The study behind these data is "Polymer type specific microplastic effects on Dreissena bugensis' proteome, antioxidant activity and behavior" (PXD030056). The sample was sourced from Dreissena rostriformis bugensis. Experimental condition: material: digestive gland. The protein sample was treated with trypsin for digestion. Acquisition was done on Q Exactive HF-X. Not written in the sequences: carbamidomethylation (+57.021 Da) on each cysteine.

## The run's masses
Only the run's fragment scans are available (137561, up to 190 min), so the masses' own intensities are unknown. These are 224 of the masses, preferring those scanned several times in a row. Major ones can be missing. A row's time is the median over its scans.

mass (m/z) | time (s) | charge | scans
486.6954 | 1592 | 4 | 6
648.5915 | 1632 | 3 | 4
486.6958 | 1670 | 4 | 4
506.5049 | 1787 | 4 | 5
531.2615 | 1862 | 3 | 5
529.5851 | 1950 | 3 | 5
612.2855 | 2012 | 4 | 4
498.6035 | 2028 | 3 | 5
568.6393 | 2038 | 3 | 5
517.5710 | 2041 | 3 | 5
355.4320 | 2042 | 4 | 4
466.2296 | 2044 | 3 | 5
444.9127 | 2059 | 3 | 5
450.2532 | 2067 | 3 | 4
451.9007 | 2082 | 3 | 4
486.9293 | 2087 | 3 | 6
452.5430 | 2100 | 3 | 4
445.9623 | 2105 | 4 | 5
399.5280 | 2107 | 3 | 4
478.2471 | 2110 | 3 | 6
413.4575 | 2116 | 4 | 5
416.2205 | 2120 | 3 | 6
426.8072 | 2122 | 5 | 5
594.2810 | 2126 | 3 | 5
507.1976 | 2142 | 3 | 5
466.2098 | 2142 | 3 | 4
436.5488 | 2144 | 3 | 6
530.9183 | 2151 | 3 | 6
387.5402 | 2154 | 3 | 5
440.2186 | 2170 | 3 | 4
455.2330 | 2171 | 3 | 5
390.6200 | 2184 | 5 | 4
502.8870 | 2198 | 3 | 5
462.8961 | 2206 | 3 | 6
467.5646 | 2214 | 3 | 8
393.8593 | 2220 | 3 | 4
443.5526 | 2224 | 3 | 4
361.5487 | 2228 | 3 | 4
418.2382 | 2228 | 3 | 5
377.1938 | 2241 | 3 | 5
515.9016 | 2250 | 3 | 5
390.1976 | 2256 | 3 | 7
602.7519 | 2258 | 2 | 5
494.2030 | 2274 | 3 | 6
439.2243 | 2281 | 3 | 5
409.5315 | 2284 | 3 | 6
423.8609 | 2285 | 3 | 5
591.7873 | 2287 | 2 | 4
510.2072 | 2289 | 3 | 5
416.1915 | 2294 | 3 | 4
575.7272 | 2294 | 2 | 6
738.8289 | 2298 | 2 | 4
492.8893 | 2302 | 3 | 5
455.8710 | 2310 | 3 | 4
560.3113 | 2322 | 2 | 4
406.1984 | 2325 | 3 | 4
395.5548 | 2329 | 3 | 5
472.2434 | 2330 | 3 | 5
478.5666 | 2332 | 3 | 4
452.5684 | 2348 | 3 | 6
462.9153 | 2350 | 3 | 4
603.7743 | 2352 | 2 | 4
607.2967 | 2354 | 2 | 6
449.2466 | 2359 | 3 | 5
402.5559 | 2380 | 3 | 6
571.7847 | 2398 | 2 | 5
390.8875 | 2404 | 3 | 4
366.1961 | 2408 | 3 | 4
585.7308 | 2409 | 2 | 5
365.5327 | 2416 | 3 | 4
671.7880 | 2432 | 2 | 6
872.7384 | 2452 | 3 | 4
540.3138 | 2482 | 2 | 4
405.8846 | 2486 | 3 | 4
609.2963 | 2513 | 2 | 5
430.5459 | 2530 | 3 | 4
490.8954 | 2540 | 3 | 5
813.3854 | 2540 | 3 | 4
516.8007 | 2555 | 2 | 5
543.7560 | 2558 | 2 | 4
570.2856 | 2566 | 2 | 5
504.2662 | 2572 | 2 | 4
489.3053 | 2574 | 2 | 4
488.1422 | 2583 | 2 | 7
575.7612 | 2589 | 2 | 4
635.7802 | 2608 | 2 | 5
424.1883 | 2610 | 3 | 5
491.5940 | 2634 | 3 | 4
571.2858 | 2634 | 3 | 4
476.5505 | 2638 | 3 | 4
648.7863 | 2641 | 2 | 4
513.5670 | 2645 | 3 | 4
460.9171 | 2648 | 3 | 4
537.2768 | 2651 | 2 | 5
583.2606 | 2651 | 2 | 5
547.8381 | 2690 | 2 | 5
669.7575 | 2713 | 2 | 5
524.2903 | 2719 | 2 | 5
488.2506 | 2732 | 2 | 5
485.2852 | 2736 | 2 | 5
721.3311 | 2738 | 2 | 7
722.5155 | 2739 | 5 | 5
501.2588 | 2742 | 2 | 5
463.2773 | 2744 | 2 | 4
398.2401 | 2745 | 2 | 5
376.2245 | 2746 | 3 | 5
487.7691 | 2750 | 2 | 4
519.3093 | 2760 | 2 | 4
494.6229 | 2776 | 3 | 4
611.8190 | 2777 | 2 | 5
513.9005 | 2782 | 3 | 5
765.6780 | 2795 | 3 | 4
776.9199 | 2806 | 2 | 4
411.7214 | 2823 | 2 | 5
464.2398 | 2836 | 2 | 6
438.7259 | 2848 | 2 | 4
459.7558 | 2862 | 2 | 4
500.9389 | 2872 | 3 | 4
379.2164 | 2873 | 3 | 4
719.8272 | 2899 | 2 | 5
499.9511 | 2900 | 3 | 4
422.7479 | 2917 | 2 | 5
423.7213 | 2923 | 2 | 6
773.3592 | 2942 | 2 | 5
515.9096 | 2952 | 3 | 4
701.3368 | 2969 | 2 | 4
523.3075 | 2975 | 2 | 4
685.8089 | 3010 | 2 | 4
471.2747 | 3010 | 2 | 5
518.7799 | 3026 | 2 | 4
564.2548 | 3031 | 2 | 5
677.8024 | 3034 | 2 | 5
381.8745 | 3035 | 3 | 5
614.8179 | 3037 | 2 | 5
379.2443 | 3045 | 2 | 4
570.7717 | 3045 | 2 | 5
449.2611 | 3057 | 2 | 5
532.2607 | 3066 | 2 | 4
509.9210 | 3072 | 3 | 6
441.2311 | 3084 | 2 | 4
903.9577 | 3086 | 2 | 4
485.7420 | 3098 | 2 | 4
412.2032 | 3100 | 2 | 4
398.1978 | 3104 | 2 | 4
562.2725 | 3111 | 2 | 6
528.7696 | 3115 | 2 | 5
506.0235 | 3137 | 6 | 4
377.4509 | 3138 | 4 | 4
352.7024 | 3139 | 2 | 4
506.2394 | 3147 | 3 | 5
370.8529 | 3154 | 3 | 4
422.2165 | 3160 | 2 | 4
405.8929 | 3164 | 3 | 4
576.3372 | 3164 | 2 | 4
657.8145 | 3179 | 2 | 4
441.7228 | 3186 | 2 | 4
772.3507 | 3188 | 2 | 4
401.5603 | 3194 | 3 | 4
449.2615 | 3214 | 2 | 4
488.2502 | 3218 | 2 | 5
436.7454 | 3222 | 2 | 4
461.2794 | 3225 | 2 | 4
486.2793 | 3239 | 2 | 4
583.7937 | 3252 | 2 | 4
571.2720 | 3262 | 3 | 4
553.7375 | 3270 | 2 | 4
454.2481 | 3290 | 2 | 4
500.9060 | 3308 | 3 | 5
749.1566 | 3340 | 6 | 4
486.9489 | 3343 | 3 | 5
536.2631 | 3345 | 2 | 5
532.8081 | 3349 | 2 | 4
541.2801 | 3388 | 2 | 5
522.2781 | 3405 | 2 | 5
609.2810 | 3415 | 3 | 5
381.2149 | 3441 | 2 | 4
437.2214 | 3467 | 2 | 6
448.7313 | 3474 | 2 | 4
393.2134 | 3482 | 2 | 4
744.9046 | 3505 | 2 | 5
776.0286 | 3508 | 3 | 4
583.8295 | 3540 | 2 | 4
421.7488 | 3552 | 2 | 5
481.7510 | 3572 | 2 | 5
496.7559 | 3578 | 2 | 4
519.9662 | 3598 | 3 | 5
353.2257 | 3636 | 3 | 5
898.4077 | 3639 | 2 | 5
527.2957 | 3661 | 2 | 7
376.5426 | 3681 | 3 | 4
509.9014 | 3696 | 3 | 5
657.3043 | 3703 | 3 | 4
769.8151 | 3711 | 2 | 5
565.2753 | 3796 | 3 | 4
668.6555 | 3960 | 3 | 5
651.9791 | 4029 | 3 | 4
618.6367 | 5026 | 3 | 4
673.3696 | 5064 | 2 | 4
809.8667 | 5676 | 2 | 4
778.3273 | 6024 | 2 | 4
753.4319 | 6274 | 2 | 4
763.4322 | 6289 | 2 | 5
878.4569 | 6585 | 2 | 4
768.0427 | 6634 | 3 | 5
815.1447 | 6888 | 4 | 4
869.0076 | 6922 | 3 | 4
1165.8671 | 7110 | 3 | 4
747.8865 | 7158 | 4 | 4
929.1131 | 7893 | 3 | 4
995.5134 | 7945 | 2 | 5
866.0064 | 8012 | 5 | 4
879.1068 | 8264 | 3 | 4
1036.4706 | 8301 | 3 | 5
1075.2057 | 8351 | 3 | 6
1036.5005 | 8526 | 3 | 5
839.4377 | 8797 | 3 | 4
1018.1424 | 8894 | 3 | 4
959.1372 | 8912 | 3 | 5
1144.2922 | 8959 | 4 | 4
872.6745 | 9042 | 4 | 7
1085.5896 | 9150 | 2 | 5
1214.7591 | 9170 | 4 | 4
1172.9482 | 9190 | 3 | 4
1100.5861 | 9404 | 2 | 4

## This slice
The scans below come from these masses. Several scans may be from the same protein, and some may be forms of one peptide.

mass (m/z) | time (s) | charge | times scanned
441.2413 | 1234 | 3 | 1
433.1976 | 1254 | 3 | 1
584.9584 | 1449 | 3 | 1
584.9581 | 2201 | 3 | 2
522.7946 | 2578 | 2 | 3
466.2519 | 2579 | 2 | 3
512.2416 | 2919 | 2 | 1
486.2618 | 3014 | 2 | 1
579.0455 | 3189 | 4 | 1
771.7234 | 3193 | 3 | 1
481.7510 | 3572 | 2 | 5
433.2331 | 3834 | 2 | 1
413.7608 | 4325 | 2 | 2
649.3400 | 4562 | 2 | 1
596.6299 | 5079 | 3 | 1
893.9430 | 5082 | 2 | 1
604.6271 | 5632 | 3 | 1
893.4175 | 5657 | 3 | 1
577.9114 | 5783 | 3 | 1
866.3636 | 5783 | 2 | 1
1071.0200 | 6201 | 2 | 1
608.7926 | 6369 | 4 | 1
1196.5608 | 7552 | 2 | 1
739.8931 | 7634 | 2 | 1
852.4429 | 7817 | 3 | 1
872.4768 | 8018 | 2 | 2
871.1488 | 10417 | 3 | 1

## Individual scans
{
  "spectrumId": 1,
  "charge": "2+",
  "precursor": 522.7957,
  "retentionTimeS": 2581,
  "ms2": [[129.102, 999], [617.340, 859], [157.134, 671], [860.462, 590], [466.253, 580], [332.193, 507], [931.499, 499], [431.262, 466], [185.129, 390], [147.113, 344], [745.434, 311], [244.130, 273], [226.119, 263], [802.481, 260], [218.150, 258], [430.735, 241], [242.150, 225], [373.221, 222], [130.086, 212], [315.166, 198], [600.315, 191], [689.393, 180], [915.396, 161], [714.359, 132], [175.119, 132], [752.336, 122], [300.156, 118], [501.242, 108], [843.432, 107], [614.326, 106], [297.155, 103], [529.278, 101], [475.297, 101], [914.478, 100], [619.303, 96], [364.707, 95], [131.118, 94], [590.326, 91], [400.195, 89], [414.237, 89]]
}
Call: IADKWVNAK (confident, 99%)
Protein: RRM domain-containing protein (DPMN_017848, A0A9D4S7U8, Dreissena polymorpha)
Annotation: 147.113 is y1 | 218.150 is y2 | 332.193 is y3 | 431.262 is y4 | 617.340 is y5 | 745.434 is y6 | 373.221 is y6^2 | 860.462 is y7 | 430.735 is y7^2 | 931.499 is y8 | 466.253 is y8^2 | 185.129 is b2 | 300.156 is b3 | 614.326 is b5 | 129.102 is y1-H2O | 130.086 is y1-NH3 | 315.166 is y3-NH3 | 414.237 is y4-NH3 | 600.315 is y5-NH3 | 364.707 is y6-NH3^2 | 843.432 is y7-NH3 | 914.478 is y8-NH3 | 157.134 is a2 | 244.130 is internal DK | 400.195 is internal WVN | 501.242 is internal ADKW | 529.278 is internal DKWV

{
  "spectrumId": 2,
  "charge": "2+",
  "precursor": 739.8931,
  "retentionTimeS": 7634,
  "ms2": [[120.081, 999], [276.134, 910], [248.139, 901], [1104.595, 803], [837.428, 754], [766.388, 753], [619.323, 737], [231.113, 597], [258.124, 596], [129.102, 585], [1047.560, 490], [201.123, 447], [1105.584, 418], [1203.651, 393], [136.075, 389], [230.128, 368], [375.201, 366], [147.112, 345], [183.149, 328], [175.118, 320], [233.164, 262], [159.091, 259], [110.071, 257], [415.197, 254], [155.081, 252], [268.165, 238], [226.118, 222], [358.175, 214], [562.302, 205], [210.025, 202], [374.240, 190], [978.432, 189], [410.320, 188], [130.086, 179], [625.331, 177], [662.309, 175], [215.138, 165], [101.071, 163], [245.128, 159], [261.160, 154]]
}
Call: QFVGPLAFGGMNLK (confident, 99%)
Protein: Phosducin domain-containing protein (DPMN_191013, A0A9D3Y3Y9, Dreissena polymorpha)
Annotation: 147.112 is y1 | 374.240 is y3 | 562.302 is y5 | 619.323 is y6 | 766.388 is y7 | 837.428 is y8 | 1047.560 is y10 | 1104.595 is y11 | 1203.651 is y12 | 276.134 is b2 | 375.201 is b3 | 129.102 is y1-H2O | 130.086 is y1-NH3 | 258.124 is b2-H2O | 358.175 is b3-NH3 | 415.197 is b4-NH3 | 625.331 is b6-NH3 | 101.071 is a1 | 248.139 is a2 | 155.081 is internal GP | 268.165 is internal GPL | 120.081 is Imm-F

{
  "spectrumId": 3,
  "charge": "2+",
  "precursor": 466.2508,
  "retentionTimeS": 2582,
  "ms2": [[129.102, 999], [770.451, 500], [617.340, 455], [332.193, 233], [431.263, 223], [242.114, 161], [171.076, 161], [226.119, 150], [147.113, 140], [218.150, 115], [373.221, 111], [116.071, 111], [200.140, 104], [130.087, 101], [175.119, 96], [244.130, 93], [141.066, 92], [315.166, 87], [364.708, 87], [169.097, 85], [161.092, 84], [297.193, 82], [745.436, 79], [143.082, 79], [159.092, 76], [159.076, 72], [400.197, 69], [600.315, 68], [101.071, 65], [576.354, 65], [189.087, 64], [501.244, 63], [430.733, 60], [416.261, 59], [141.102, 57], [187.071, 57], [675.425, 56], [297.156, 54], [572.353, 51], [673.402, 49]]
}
Relative to scan 1, this peptide measures about 113.09 Da lighter. The peaks in common include scan 1's y1, y2, y3, y4, y5, y6, y6^2 and y7^2. Moved by the same mass: scan 1's b3 to 187.071 (b2 here), b5 to 501.244 (b4 here).
Call: ADKWVNAK (confident, 99%)
Protein: RRM domain-containing protein (DPMN_017848, A0A9D4S7U8, Dreissena polymorpha)
Annotation: 147.113 is y1 | 218.150 is y2 | 332.193 is y3 | 431.263 is y4 | 617.340 is y5 | 745.436 is y6 | 373.221 is y6^2 | 430.733 is y7^2 | 187.071 is b2 | 315.166 is b3 | 501.244 is b4 | 600.315 is b5 | 129.102 is y1-H2O | 130.087 is y1-NH3 | 200.140 is y2-H2O | 364.708 is y6-NH3^2 | 297.156 is b3-H2O | 159.076 is a2 | 400.197 is internal WVN | 159.092 is Imm-W

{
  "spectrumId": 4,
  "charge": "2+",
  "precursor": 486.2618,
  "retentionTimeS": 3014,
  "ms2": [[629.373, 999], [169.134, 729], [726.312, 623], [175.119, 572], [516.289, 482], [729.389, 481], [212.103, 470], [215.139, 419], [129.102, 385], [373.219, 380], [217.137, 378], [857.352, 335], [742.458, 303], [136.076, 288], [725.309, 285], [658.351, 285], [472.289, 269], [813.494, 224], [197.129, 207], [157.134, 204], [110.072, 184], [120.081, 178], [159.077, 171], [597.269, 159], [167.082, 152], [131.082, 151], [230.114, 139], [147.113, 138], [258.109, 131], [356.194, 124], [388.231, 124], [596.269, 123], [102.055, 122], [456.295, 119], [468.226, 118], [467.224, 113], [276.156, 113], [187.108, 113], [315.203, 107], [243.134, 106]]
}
Call: ELAGEVPTR (fairly confident, 90%)
Protein: BTB domain-containing protein (DPMN_001669, A0A9D4MK78, Dreissena polymorpha)
Annotation: 175.119 is y1 | 373.219 is y3 | 472.289 is y4 | 658.351 is y6 | 729.389 is y7 | 243.134 is b2 | 356.194 is y3-NH3 | 102.055 is a1 | 215.139 is a2 | 258.109 is internal AGE

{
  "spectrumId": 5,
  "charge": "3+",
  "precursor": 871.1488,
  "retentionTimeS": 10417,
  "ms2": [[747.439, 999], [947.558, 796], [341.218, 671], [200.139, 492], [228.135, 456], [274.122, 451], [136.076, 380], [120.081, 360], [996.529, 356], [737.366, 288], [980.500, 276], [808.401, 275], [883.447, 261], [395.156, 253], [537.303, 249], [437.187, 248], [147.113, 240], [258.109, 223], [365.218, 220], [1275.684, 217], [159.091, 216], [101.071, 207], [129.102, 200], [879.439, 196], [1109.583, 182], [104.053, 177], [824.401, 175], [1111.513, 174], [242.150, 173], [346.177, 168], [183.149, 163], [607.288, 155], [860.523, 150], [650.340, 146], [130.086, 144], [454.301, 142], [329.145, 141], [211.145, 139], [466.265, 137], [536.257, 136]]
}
Call: NLLLQEGDLIQVDNVSLPIATFAK (confident, 99%)
Protein: Ubiquitin fusion degradaton protein (DPMN_007715, A0A9D4MWP5, Dreissena polymorpha)
Annotation: 147.113 is y1 | 365.218 is y3 | 466.265 is y4 | 537.303 is y5 | 747.439 is y7 | 860.523 is y8 | 947.558 is y9 | 1275.684 is y12 | 228.135 is b2 | 341.218 is b3 | 454.301 is b4 | 883.447 is b8 | 996.529 is b9 | 129.102 is y1-H2O | 130.086 is y1-NH3 | 200.139 is a2 | 183.149 is internal LP-CO | 211.145 is internal LP | 242.150 is internal LQ | 258.109 is internal QE | 329.145 is internal VDN | 101.071 is Imm-Q | 120.081 is Imm-F

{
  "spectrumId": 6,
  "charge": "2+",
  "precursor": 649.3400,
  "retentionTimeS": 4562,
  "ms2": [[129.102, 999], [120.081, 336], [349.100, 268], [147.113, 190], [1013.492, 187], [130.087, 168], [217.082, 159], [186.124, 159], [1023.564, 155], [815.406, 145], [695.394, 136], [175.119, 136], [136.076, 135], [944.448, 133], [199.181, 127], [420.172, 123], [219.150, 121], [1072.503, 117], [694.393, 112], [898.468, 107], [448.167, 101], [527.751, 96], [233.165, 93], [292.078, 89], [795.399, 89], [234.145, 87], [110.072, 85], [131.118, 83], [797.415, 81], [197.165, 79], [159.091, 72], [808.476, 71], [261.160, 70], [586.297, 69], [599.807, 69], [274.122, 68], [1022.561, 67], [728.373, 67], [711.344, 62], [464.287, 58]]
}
Call: KGDSIHEGDVIK (leaning, 65%)
Protein: Uncharacterized protein (DPMN_173991, A0A9D4E5M0, Dreissena polymorpha), if the peptide is right
Annotation: 147.113 is y1 | 797.415 is y7 | 186.124 is b2 | 129.102 is y1-H2O | 130.087 is y1-NH3 | 110.072 is Imm-H
Looks chimeric with: ILQESGYIYGR, 2+, precursor 649.84. Ions: 175.119 is y1 | 728.373 is y6 | 815.406 is y7 | 944.448 is y8 | 1072.503 is y9

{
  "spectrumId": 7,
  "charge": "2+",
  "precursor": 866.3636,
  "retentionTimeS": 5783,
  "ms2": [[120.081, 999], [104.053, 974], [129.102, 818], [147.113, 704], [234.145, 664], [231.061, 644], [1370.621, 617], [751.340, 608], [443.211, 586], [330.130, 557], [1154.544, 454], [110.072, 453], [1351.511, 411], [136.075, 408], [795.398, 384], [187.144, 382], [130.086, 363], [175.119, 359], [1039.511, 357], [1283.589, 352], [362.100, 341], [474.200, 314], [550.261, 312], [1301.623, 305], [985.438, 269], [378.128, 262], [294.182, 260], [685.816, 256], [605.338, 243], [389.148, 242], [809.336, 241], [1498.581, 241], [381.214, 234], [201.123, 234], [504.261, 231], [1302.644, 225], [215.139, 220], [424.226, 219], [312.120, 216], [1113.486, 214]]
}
Call: DDMSEDMIREEFSK (confident, 99%)
Protein: RRM domain-containing protein (DPMN_017848, A0A9D4S7U8, Dreissena polymorpha)
Annotation: 147.113 is y1 | 234.145 is y2 | 381.214 is y3 | 795.398 is y6 | 1039.511 is y8 | 1154.544 is y9 | 1283.589 is y10 | 1370.621 is y11 | 685.816 is y11^2 | 751.340 is y12^2 | 231.061 is b2 | 362.100 is b3 | 1351.511 is b11 | 1498.581 is b12 | 129.102 is y1-H2O | 130.086 is y1-NH3 | 104.053 is Imm-M | 120.081 is Imm-F

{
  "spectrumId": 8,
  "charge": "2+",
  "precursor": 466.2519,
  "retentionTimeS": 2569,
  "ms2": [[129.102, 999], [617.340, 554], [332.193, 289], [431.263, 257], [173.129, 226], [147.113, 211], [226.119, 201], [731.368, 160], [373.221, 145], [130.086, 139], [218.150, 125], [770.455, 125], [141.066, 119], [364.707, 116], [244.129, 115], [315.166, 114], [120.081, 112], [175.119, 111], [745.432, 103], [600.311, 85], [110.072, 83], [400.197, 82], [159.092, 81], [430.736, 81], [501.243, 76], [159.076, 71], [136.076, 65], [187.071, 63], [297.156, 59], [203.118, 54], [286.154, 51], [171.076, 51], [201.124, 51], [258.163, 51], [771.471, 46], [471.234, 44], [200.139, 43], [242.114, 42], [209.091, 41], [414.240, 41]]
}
The same precursor as scan 3 and at about the same time. The peaks in common include that scan's y1, y2, y3, y4, y5, y6, y6^2 and y7^2.
Call: ADKWVNAK (confident, 99%)
Protein: RRM domain-containing protein (DPMN_017848, A0A9D4S7U8, Dreissena polymorpha)
Annotation: 147.113 is y1 | 218.150 is y2 | 332.193 is y3 | 431.263 is y4 | 617.340 is y5 | 745.432 is y6 | 373.221 is y6^2 | 430.736 is y7^2 | 187.071 is b2 | 315.166 is b3 | 501.243 is b4 | 600.311 is b5 | 129.102 is y1-H2O | 130.086 is y1-NH3 | 200.139 is y2-H2O | 201.124 is y2-NH3 | 364.707 is y6-NH3^2 | 297.156 is b3-H2O | 159.076 is a2 | 244.129 is internal DK | 286.154 is internal WV | 400.197 is internal WVN | 471.234 is internal WVNA | 159.092 is Imm-W

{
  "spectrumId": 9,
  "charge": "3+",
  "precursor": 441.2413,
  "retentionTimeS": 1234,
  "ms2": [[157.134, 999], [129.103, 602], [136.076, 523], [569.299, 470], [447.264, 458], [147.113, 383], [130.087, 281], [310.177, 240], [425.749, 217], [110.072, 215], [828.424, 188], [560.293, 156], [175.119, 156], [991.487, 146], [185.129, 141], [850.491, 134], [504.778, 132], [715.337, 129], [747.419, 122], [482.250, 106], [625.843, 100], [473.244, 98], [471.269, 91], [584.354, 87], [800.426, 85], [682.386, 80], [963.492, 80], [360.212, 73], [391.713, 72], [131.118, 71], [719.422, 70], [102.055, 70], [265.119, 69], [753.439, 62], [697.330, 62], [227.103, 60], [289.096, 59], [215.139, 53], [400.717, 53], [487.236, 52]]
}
Call: ALDREAKDIYK (leaning, 80%)
Annotation: 147.113 is y1 | 310.177 is y2 | 569.299 is y9^2 | 625.843 is y10^2 | 185.129 is b2 | 129.103 is y1-H2O | 130.087 is y1-NH3 | 360.212 is y6-H2O^2 | 560.293 is y9-H2O^2 | 157.134 is a2 | 102.055 is Imm-E | 136.076 is Imm-Y

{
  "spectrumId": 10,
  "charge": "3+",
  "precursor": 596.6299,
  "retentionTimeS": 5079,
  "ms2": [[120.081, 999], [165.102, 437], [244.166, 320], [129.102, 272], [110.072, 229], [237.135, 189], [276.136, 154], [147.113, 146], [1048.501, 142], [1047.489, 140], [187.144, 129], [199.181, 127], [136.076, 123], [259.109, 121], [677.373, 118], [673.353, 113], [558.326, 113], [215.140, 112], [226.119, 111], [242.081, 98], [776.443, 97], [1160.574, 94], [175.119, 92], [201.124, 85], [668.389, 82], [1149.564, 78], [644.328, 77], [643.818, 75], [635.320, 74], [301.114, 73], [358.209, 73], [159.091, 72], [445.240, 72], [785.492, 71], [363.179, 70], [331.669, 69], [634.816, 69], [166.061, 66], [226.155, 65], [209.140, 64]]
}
Call: FQPQHTDFLDISNPK at M+1 (confident, 99%)
Protein: Ubiquitin fusion degradaton protein (DPMN_007715, A0A9D4MWP5, Dreissena polymorpha)
Annotation: 147.113 is y1 | 244.166 is y2 | 358.209 is y3 | 445.240 is y4 | 558.326 is y5 | 673.353 is y6 | 643.818 is y11^2 | 276.136 is b2 | 129.102 is y1-H2O | 226.155 is y2-H2O | 634.816 is y11-H2O^2 | 259.109 is b2-NH3 | 201.124 is internal IS | 226.119 is internal QP | 363.179 is internal PQH | 110.072 is Imm-H | 120.081 is Imm-F | 635.320 is y11-H2O^2+i

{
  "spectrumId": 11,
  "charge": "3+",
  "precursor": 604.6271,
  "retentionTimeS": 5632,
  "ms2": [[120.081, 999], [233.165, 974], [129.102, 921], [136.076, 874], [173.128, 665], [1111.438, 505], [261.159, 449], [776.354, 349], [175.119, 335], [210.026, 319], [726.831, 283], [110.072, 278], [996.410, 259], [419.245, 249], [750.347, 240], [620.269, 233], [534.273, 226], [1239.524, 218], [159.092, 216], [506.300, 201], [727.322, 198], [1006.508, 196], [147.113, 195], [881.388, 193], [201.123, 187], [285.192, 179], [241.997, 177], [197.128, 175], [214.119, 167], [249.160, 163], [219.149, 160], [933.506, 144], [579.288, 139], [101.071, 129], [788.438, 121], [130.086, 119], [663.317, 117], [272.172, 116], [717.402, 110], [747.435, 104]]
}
Call: LFVGGVKDDMSEDMIR (confident, 99%)
Protein: RRM domain-containing protein (DPMN_017848, A0A9D4S7U8, Dreissena polymorpha)
Annotation: 175.119 is y1 | 419.245 is y3 | 534.273 is y4 | 663.317 is y5 | 750.347 is y6 | 881.388 is y7 | 996.410 is y8 | 1111.438 is y9 | 1239.524 is y10 | 620.269 is y10^2 | 726.831 is y13^2 | 776.354 is y14^2 | 261.159 is b2 | 233.165 is a2 | 214.119 is internal VGG | 285.192 is internal GVK | 120.081 is Imm-F

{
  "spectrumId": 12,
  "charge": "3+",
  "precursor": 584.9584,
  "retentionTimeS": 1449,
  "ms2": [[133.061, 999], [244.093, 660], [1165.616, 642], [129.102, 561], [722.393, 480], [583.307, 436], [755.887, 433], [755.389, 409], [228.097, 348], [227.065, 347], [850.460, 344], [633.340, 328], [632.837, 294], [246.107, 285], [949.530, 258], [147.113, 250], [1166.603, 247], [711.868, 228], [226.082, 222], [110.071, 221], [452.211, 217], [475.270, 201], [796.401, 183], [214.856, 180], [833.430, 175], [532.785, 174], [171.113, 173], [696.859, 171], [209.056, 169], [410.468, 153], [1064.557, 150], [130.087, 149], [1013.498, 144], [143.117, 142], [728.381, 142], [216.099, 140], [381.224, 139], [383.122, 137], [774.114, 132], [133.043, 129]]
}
Call: DQSSAVTDVQANRPHK (confident, 99%)
Protein: RRM domain-containing protein (DPMN_017848, A0A9D4S7U8, Dreissena polymorpha)
Annotation: 147.113 is y1 | 381.224 is y3 | 722.393 is y6 | 850.460 is y7 | 949.530 is y8 | 475.270 is y8^2 | 1064.557 is y9 | 532.785 is y9^2 | 1165.616 is y10 | 583.307 is y10^2 | 632.837 is y11^2 | 711.868 is y13^2 | 755.389 is y14^2 | 244.093 is b2 | 129.102 is y1-H2O | 130.087 is y1-NH3 | 833.430 is y7-NH3 | 226.082 is b2-H2O | 227.065 is b2-NH3 | 216.099 is a2 | 143.117 is internal AV-CO | 171.113 is internal AV | 228.097 is internal SSA-H2O | 246.107 is internal SSA | 110.071 is Imm-H | 633.340 is y11^2+i | 755.887 is y14^2+i

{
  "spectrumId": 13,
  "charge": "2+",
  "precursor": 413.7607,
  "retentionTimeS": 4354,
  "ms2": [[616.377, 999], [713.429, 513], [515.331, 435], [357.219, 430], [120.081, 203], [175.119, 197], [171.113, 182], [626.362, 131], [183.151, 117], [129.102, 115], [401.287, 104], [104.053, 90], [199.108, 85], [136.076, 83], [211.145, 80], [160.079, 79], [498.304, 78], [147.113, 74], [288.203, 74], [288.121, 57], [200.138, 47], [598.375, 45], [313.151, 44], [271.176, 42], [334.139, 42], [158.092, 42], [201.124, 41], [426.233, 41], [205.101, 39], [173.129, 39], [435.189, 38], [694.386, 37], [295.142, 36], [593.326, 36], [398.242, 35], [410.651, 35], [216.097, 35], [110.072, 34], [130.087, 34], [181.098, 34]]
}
Call: LPTNLLR (confident, 98%)
Protein: Dynein heavy chain region D6 P-loop domain-containing protein (DPMN_092969, A0A9D4L3B9, Dreissena polymorpha)
Annotation: 175.119 is y1 | 288.203 is y2 | 401.287 is y3 | 515.331 is y4 | 616.377 is y5 | 713.429 is y6 | 357.219 is y6^2 | 211.145 is b2 | 426.233 is b4 | 158.092 is y1-NH3 | 271.176 is y2-NH3 | 498.304 is y4-NH3 | 183.151 is a2 | 398.242 is a4 | 171.113 is internal PT-CO | 181.098 is internal PT-H2O | 199.108 is internal PT | 216.097 is internal TN | 295.142 is internal PTN-H2O | 313.151 is internal PTN

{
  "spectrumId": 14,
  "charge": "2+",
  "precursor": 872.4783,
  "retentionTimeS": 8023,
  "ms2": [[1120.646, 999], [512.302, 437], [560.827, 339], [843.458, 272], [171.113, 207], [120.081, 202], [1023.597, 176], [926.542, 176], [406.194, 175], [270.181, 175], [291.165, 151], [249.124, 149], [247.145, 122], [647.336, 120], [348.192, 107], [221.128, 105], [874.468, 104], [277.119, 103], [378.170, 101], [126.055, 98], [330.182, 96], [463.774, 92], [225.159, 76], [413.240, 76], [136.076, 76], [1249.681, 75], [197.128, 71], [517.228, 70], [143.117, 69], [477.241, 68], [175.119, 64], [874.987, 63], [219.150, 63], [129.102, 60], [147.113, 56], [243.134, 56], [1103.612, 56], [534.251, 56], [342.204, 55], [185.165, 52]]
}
Call: VFTFEPPPGVSANLLR (fairly confident, 90%)
Protein: Dynein heavy chain region D6 P-loop domain-containing protein (DPMN_092969, A0A9D4L3B9, Dreissena polymorpha)
Annotation: 175.119 is y1 | 926.542 is y9 | 463.774 is y9^2 | 1023.597 is y10 | 512.302 is y10^2 | 1120.646 is y11 | 560.827 is y11^2 | 1249.681 is y12 | 247.145 is b2 | 348.192 is b3 | 1103.612 is y11-NH3 | 330.182 is b3-H2O | 219.150 is a2 | 221.128 is internal FT-CO | 249.124 is internal FT | 277.119 is internal FE | 120.081 is Imm-F

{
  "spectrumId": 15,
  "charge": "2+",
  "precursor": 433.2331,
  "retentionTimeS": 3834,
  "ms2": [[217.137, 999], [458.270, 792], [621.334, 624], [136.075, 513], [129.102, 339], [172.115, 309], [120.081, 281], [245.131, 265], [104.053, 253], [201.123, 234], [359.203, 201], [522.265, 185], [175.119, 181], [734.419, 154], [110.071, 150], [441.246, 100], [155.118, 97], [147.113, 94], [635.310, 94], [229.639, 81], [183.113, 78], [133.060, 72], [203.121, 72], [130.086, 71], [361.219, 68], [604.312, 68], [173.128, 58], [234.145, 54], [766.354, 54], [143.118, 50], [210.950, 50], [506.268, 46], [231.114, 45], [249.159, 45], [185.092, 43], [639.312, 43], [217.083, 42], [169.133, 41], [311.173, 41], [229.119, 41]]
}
Call: MLIM[+15.9949]VSR (leaning, 70%) or VMLYPSR (doubtful, 10%)
Different peptides fit this precursor.
Protein: Uncharacterized protein (DPMN_098428, A0A9D4LDP5, Dreissena polymorpha), if the peptide is right
Annotation, taking the likeliest candidate: 175.119 is y1 | 361.219 is y3 | 621.334 is y5 | 311.173 is y5^2 | 734.419 is y6 | 245.131 is b2 | 604.312 is b5 | 359.203 is y6-NH3^2 | 217.137 is a2 | 104.053 is Imm-M

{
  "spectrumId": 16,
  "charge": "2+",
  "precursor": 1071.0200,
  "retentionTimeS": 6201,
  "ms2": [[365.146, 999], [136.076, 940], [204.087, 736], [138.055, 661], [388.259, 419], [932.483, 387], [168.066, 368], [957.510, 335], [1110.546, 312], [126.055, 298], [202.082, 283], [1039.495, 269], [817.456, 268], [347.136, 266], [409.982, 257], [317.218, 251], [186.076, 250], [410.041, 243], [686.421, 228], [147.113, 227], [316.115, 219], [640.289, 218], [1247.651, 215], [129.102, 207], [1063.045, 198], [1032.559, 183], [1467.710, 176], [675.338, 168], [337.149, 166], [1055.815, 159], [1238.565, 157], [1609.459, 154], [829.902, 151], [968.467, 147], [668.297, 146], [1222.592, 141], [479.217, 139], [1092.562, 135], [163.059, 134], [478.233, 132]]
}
Call: NSYLSTNNTNVDMGQIAGLK at M+1 (leaning, 80%) or NSYLSTNNTN[+0.9840]VDMGQIAGLK (doubtful, 5%)
A deamidated peptide is hard to tell from a heavier isotope of the unmodified one.
Protein: BTB domain-containing protein (DPMN_001669, A0A9D4MK78, Dreissena polymorpha)
Annotation, taking the likeliest candidate: 147.113 is y1 | 317.218 is y3 | 388.259 is y4 | 686.421 is y7 | 817.456 is y8 | 932.483 is y9 | 202.082 is b2 | 365.146 is b3 | 478.233 is b4 | 129.102 is y1-H2O | 347.136 is b3-H2O | 337.149 is a3 | 136.076 is Imm-Y

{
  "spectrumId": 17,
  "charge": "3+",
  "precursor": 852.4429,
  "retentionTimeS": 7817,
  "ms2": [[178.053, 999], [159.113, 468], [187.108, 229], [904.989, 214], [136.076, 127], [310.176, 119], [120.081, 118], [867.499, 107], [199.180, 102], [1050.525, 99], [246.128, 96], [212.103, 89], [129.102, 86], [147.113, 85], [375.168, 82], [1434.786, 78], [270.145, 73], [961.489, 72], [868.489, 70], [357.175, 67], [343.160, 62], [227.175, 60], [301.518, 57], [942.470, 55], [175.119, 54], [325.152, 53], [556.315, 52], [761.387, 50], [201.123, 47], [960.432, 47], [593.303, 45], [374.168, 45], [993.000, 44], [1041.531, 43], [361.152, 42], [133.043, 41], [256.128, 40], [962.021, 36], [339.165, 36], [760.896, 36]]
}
Call: SVSSLCIPNYPDKNLPTIFVYK (fairly confident, 90%)
Protein: Phosducin domain-containing protein (DPMN_191013, A0A9D3Y3Y9, Dreissena polymorpha)
Annotation: 147.113 is y1 | 310.176 is y2 | 556.315 is y4 | 867.499 is y7 | 1434.786 is y12 | 904.989 is y15^2 | 1041.531 is y17^2 | 187.108 is b2 | 129.102 is y1-H2O | 270.145 is y4-NH3^2 | 256.128 is b3-H2O | 343.160 is b4-H2O | 159.113 is a2 | 201.123 is internal SL | 212.103 is internal PN | 361.152 is internal SLC | 375.168 is internal PNY | 120.081 is Imm-F | 133.043 is Imm-C(cam) | 136.076 is Imm-Y

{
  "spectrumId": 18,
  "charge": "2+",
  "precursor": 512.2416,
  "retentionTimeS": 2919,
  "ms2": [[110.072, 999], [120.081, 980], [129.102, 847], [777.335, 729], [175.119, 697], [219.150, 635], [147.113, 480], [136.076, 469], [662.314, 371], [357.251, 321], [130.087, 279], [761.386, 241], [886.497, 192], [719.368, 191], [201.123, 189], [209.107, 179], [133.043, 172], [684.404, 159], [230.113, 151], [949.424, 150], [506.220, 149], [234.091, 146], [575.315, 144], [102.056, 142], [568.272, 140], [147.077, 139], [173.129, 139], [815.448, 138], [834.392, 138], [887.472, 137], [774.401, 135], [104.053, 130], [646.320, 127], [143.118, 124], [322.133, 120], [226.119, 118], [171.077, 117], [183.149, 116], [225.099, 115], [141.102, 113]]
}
Call: unassigned

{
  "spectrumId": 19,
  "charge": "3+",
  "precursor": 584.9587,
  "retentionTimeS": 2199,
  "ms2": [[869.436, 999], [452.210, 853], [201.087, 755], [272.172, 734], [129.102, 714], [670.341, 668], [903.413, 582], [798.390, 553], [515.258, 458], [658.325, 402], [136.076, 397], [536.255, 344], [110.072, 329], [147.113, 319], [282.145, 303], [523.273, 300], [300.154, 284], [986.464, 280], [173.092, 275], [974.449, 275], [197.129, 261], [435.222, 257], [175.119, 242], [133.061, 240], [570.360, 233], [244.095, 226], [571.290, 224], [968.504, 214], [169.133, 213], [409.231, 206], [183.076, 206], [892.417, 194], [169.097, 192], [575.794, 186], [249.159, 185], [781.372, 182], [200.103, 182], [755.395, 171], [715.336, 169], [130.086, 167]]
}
Call: DQSSAVTDVQANRPHK (tentative, 40%)
Protein: RRM domain-containing protein (DPMN_017848, A0A9D4S7U8, Dreissena polymorpha), if the peptide is right
Annotation: 147.113 is y1 | 755.395 is y14^2 | 244.095 is b2 | 903.413 is b9 | 129.102 is y1-H2O | 130.086 is y1-NH3 | 110.072 is Imm-H

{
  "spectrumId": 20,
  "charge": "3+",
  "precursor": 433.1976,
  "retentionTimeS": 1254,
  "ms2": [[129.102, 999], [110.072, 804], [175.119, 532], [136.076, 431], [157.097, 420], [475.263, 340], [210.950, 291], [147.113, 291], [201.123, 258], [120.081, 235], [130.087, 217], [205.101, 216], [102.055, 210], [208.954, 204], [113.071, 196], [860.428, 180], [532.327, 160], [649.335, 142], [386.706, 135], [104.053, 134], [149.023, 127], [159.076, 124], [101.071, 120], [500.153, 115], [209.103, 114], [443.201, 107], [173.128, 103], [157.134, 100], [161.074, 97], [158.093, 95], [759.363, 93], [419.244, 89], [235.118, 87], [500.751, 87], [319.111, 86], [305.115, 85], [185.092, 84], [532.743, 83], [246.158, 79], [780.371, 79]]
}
Call: not identified

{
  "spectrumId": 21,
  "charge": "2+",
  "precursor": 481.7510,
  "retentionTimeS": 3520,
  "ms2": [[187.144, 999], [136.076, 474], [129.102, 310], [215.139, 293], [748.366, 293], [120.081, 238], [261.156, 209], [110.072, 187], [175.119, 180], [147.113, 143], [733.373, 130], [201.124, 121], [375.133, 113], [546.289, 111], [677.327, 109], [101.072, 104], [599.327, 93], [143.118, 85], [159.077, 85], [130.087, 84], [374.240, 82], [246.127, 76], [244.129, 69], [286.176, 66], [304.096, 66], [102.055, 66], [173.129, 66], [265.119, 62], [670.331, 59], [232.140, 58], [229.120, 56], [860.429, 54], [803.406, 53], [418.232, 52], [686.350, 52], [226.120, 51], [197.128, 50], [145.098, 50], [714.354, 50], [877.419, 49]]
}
Call: TGGLDELEK at M+1 (tentative, 45%) or TINDLEEK at M+1 (doubtful, 20%)
Different peptides fit this precursor.
Protein: Mothers against decapentaplegic homolog (DPMN_037853, A0A9D4RQ63, Dreissena polymorpha), if the peptide is right
Annotation, taking the likeliest candidate: 147.113 is y1 | 803.406 is y7 | 860.429 is y8 | 159.077 is b2 | 129.102 is y1-H2O | 130.087 is y1-NH3 | 102.055 is Imm-E

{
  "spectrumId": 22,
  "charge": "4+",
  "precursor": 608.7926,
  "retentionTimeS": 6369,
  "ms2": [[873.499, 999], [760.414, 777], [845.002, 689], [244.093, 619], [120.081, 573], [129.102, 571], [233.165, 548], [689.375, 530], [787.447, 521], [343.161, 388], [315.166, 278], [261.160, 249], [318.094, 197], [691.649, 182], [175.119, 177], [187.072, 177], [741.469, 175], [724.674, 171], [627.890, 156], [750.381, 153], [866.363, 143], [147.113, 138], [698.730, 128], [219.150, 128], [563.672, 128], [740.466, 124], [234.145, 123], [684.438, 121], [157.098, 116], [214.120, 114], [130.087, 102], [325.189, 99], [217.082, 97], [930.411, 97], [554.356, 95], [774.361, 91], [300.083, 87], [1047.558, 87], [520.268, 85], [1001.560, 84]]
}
Call: LFVGGVKDDMSEDMIREEFSK (fairly confident, 90%)
Protein: RRM domain-containing protein (DPMN_017848, A0A9D4S7U8, Dreissena polymorpha)
Annotation: 147.113 is y1 | 234.145 is y2 | 520.268 is y8^2 | 866.363 is y14^2 | 930.411 is y15^2 | 691.649 is y18^3 | 724.674 is y19^3 | 261.160 is b2 | 129.102 is y1-H2O | 130.087 is y1-NH3 | 233.165 is a2 | 214.120 is internal VGG | 120.081 is Imm-F

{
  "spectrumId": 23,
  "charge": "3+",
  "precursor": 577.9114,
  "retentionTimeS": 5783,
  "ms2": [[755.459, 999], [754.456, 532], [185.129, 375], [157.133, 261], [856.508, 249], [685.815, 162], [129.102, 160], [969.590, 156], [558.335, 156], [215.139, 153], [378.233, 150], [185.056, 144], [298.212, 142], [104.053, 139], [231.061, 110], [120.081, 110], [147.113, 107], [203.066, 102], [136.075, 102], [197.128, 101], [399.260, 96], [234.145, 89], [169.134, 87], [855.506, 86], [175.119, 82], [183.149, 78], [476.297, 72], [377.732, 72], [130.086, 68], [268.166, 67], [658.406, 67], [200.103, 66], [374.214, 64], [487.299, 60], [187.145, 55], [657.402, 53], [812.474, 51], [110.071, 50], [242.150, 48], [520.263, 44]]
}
The same neutral mass as scan 7, at another charge and at about the same time. Shared peaks include that scan's b2, y1, y2 and y11^2.
Call: DDMSEDMIREEFSK (fairly confident, 90%)
Protein: RRM domain-containing protein (DPMN_017848, A0A9D4S7U8, Dreissena polymorpha)
Annotation: 147.113 is y1 | 234.145 is y2 | 520.263 is y8^2 | 685.815 is y11^2 | 231.061 is b2 | 129.102 is y1-H2O | 130.086 is y1-NH3 | 203.066 is a2 | 104.053 is Imm-M | 120.081 is Imm-F

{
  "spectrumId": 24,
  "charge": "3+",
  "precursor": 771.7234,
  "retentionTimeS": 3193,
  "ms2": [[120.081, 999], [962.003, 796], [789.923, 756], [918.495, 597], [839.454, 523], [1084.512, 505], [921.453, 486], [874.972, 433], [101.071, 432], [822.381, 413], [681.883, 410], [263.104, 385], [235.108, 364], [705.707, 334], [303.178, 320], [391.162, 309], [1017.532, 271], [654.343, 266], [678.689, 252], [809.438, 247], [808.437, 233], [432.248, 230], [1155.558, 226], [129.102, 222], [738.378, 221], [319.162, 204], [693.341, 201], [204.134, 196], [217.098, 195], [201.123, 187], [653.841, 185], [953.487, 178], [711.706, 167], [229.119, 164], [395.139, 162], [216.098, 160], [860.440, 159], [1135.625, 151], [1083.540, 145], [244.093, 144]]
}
Call: FDQSSAVTDVQANRPHKIDGK (confident, 99%)
Protein: RRM domain-containing protein (DPMN_017848, A0A9D4S7U8, Dreissena polymorpha)
Annotation: 204.134 is y2 | 319.162 is y3 | 432.248 is y4 | 1135.625 is y10 | 681.883 is y12^2 | 789.923 is y14^2 | 839.454 is y15^2 | 874.972 is y16^2 | 918.495 is y17^2 | 962.003 is y18^2 | 1083.540 is y20^2 | 263.104 is b2 | 391.162 is b3 | 129.102 is y1-H2O | 953.487 is y18-NH3^2 | 1017.532 is y19-NH3^2 | 235.108 is a2 | 201.123 is internal VT | 216.098 is internal QS | 229.119 is internal ID | 244.093 is internal DQ | 101.071 is Imm-Q | 120.081 is Imm-F

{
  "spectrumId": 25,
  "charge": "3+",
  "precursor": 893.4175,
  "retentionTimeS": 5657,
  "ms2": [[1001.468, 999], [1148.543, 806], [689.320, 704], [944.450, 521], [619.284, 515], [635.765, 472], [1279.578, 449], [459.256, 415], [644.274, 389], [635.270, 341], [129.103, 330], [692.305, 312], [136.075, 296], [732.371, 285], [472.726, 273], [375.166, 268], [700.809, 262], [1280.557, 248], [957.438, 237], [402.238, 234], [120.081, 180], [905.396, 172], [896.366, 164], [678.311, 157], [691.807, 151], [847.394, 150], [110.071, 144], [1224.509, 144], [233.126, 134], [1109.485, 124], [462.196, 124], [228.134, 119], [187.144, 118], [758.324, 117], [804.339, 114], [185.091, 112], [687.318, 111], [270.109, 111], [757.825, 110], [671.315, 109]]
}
Call: VGETFHASQPSLTVDGFTDPSNSER (fairly confident, 90%)
Protein: Mothers against decapentaplegic homolog (DPMN_037853, A0A9D4RQ63, Dreissena polymorpha)
Annotation: 689.320 is y6 | 804.339 is y7 | 905.396 is y8 | 1109.485 is y10 | 1224.509 is y11 | 671.315 is b6 | 957.438 is b9 | 129.103 is a2 | 110.071 is Imm-H | 120.081 is Imm-F

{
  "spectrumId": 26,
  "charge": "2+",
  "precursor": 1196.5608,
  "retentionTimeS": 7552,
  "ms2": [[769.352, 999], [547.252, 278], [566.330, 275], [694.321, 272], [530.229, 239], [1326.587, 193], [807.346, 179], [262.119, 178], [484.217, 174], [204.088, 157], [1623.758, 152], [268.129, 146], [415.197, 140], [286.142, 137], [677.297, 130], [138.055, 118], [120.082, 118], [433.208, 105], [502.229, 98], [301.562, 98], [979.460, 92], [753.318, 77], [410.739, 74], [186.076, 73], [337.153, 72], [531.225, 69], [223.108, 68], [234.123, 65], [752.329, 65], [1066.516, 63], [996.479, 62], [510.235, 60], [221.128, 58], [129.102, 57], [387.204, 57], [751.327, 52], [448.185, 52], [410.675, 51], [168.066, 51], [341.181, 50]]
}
Call: not identified

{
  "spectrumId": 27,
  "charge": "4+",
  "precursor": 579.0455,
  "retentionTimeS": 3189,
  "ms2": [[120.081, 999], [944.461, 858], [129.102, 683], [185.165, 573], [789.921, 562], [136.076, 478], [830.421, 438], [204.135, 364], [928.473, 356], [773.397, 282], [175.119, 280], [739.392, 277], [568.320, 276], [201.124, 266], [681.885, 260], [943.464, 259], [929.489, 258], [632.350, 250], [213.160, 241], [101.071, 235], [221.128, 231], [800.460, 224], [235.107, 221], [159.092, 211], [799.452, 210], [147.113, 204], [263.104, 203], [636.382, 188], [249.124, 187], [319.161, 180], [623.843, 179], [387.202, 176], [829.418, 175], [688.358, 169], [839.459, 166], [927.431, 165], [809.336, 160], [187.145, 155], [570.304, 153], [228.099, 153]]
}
Same neutral mass as scan 24, at another charge and at about the same time. The peaks in common include scan 24's b2, y2, y3, y12^2, y14^2 and y15^2.
Call: FDQSSAVTDVQANRPHKIDGK (confident, 99%)
Protein: RRM domain-containing protein (DPMN_017848, A0A9D4S7U8, Dreissena polymorpha)
Annotation: 147.113 is y1 | 204.135 is y2 | 319.161 is y3 | 568.320 is y10^2 | 632.350 is y11^2 | 681.885 is y12^2 | 739.392 is y13^2 | 789.921 is y14^2 | 839.459 is y15^2 | 263.104 is b2 | 129.102 is y1-H2O | 623.843 is y11-NH3^2 | 235.107 is a2 | 101.071 is Imm-Q | 120.081 is Imm-F

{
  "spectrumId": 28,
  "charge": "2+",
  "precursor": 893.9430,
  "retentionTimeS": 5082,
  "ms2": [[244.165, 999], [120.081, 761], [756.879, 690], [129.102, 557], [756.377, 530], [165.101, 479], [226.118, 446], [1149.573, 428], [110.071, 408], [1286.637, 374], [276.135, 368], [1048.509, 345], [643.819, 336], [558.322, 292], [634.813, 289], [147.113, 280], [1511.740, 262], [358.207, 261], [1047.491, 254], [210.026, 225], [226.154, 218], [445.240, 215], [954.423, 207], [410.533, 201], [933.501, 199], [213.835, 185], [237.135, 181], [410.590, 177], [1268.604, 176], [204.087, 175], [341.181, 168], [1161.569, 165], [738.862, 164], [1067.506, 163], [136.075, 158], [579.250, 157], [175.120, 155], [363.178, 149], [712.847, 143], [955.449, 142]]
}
Call: FQPQHTDFLDISNPK (confident, 99%)
Protein: Ubiquitin fusion degradaton protein (DPMN_007715, A0A9D4MWP5, Dreissena polymorpha)
Annotation: 147.113 is y1 | 244.165 is y2 | 358.207 is y3 | 445.240 is y4 | 558.322 is y5 | 933.501 is y8 | 1149.573 is y10 | 1286.637 is y11 | 643.819 is y11^2 | 1511.740 is y13 | 756.377 is y13^2 | 276.135 is b2 | 129.102 is y1-H2O | 226.154 is y2-H2O | 341.181 is y3-NH3 | 634.813 is y11-H2O^2 | 226.118 is internal QP | 363.178 is internal PQH | 579.250 is internal PQHTD | 110.071 is Imm-H | 120.081 is Imm-F | 756.879 is y13^2+i

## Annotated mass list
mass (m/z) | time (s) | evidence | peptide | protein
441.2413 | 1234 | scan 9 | ALDREAKDIYK (uncertain) | -
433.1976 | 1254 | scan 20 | no label | -
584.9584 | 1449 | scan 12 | DQSSAVTDVQANRPHK | RRM domain-containing protein (A0A9D4S7U8)
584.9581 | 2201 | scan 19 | DQSSAVTDVQANRPHK (only a guess) | RRM domain-containing protein (A0A9D4S7U8), if the peptide is right
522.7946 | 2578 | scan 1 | IADKWVNAK | RRM domain-containing protein (A0A9D4S7U8)
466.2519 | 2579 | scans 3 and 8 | ADKWVNAK | RRM domain-containing protein (A0A9D4S7U8)
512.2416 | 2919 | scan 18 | no label | -
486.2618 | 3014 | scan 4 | ELAGEVPTR | BTB domain-containing protein (A0A9D4MK78)
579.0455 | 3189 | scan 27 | FDQSSAVTDVQANRPHKIDGK | RRM domain-containing protein (A0A9D4S7U8)
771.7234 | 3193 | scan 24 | FDQSSAVTDVQANRPHKIDGK | RRM domain-containing protein (A0A9D4S7U8)
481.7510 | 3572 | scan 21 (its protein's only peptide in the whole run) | TGGLDELEK at M+1 (only a guess) | Mothers against decapentaplegic homolog (A0A9D4RQ63), if the peptide is right (rests on one peptide)
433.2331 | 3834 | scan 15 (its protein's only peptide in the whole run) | MLIM[+15.9949]VSR (uncertain) | Uncharacterized protein (A0A9D4LDP5), if the peptide is right (rests on one peptide)
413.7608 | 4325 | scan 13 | LPTNLLR | Dynein heavy chain region D6 P-loop domain-containing protein (A0A9D4L3B9)
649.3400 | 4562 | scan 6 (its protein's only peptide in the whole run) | KGDSIHEGDVIK (uncertain) | Uncharacterized protein (A0A9D4E5M0), if the peptide is right (rests on one peptide)
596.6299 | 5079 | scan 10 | FQPQHTDFLDISNPK at M+1 | Ubiquitin fusion degradaton protein (A0A9D4MWP5)
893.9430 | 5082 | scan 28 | FQPQHTDFLDISNPK | Ubiquitin fusion degradaton protein (A0A9D4MWP5)
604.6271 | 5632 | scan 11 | LFVGGVKDDMSEDMIR | RRM domain-containing protein (A0A9D4S7U8)
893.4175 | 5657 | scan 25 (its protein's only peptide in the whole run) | VGETFHASQPSLTVDGFTDPSNSER | Mothers against decapentaplegic homolog (A0A9D4RQ63) (rests on one peptide)
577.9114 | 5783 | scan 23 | DDMSEDMIREEFSK | RRM domain-containing protein (A0A9D4S7U8)
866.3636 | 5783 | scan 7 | DDMSEDMIREEFSK | RRM domain-containing protein (A0A9D4S7U8)
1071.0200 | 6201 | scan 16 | NSYLSTNNTNVDMGQIAGLK at M+1 (uncertain) | BTB domain-containing protein (A0A9D4MK78)
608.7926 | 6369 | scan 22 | LFVGGVKDDMSEDMIREEFSK | RRM domain-containing protein (A0A9D4S7U8)
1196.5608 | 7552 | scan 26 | no label | -
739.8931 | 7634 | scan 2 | QFVGPLAFGGMNLK | Phosducin domain-containing protein (A0A9D3Y3Y9)
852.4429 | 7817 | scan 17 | SVSSLCIPNYPDKNLPTIFVYK | Phosducin domain-containing protein (A0A9D3Y3Y9)
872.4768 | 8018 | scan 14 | VFTFEPPPGVSANLLR | Dynein heavy chain region D6 P-loop domain-containing protein (A0A9D4L3B9)
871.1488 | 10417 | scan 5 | NLLLQEGDLIQVDNVSLPIATFAK | Ubiquitin fusion degradaton protein (A0A9D4MWP5)

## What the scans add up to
- Scans 1, 3, 7, 8, 11, 12, 22, 23, 24 and 27: 7 peptides of RRM domain-containing protein (DPMN_017848, A0A9D4S7U8, Dreissena polymorpha). These scans cover residues 120-140, 166-186 and 223-231 of its 386 residues. Scan 19 may belong here too.
- Scans 2 and 17: 2 peptides of Phosducin domain-containing protein (DPMN_191013, A0A9D3Y3Y9, Dreissena polymorpha). These scans cover residues 151-172 and 179-192 of its 241 residues.
- Scans 4 and 16: 2 peptides of BTB domain-containing protein (DPMN_001669, A0A9D4MK78, Dreissena polymorpha). These scans cover residues 61-69 and 448-467 of its 474 residues.
- Scans 5, 10 and 28: 2 peptides of Ubiquitin fusion degradaton protein (DPMN_007715, A0A9D4MWP5, Dreissena polymorpha). These scans cover residues 69-107 of its 320 residues.
- Scans 13 and 14: 2 peptides of Dynein heavy chain region D6 P-loop domain-containing protein (DPMN_092969, A0A9D4L3B9, Dreissena polymorpha). These scans cover residues 40-46 and 50-65 of its 81 residues.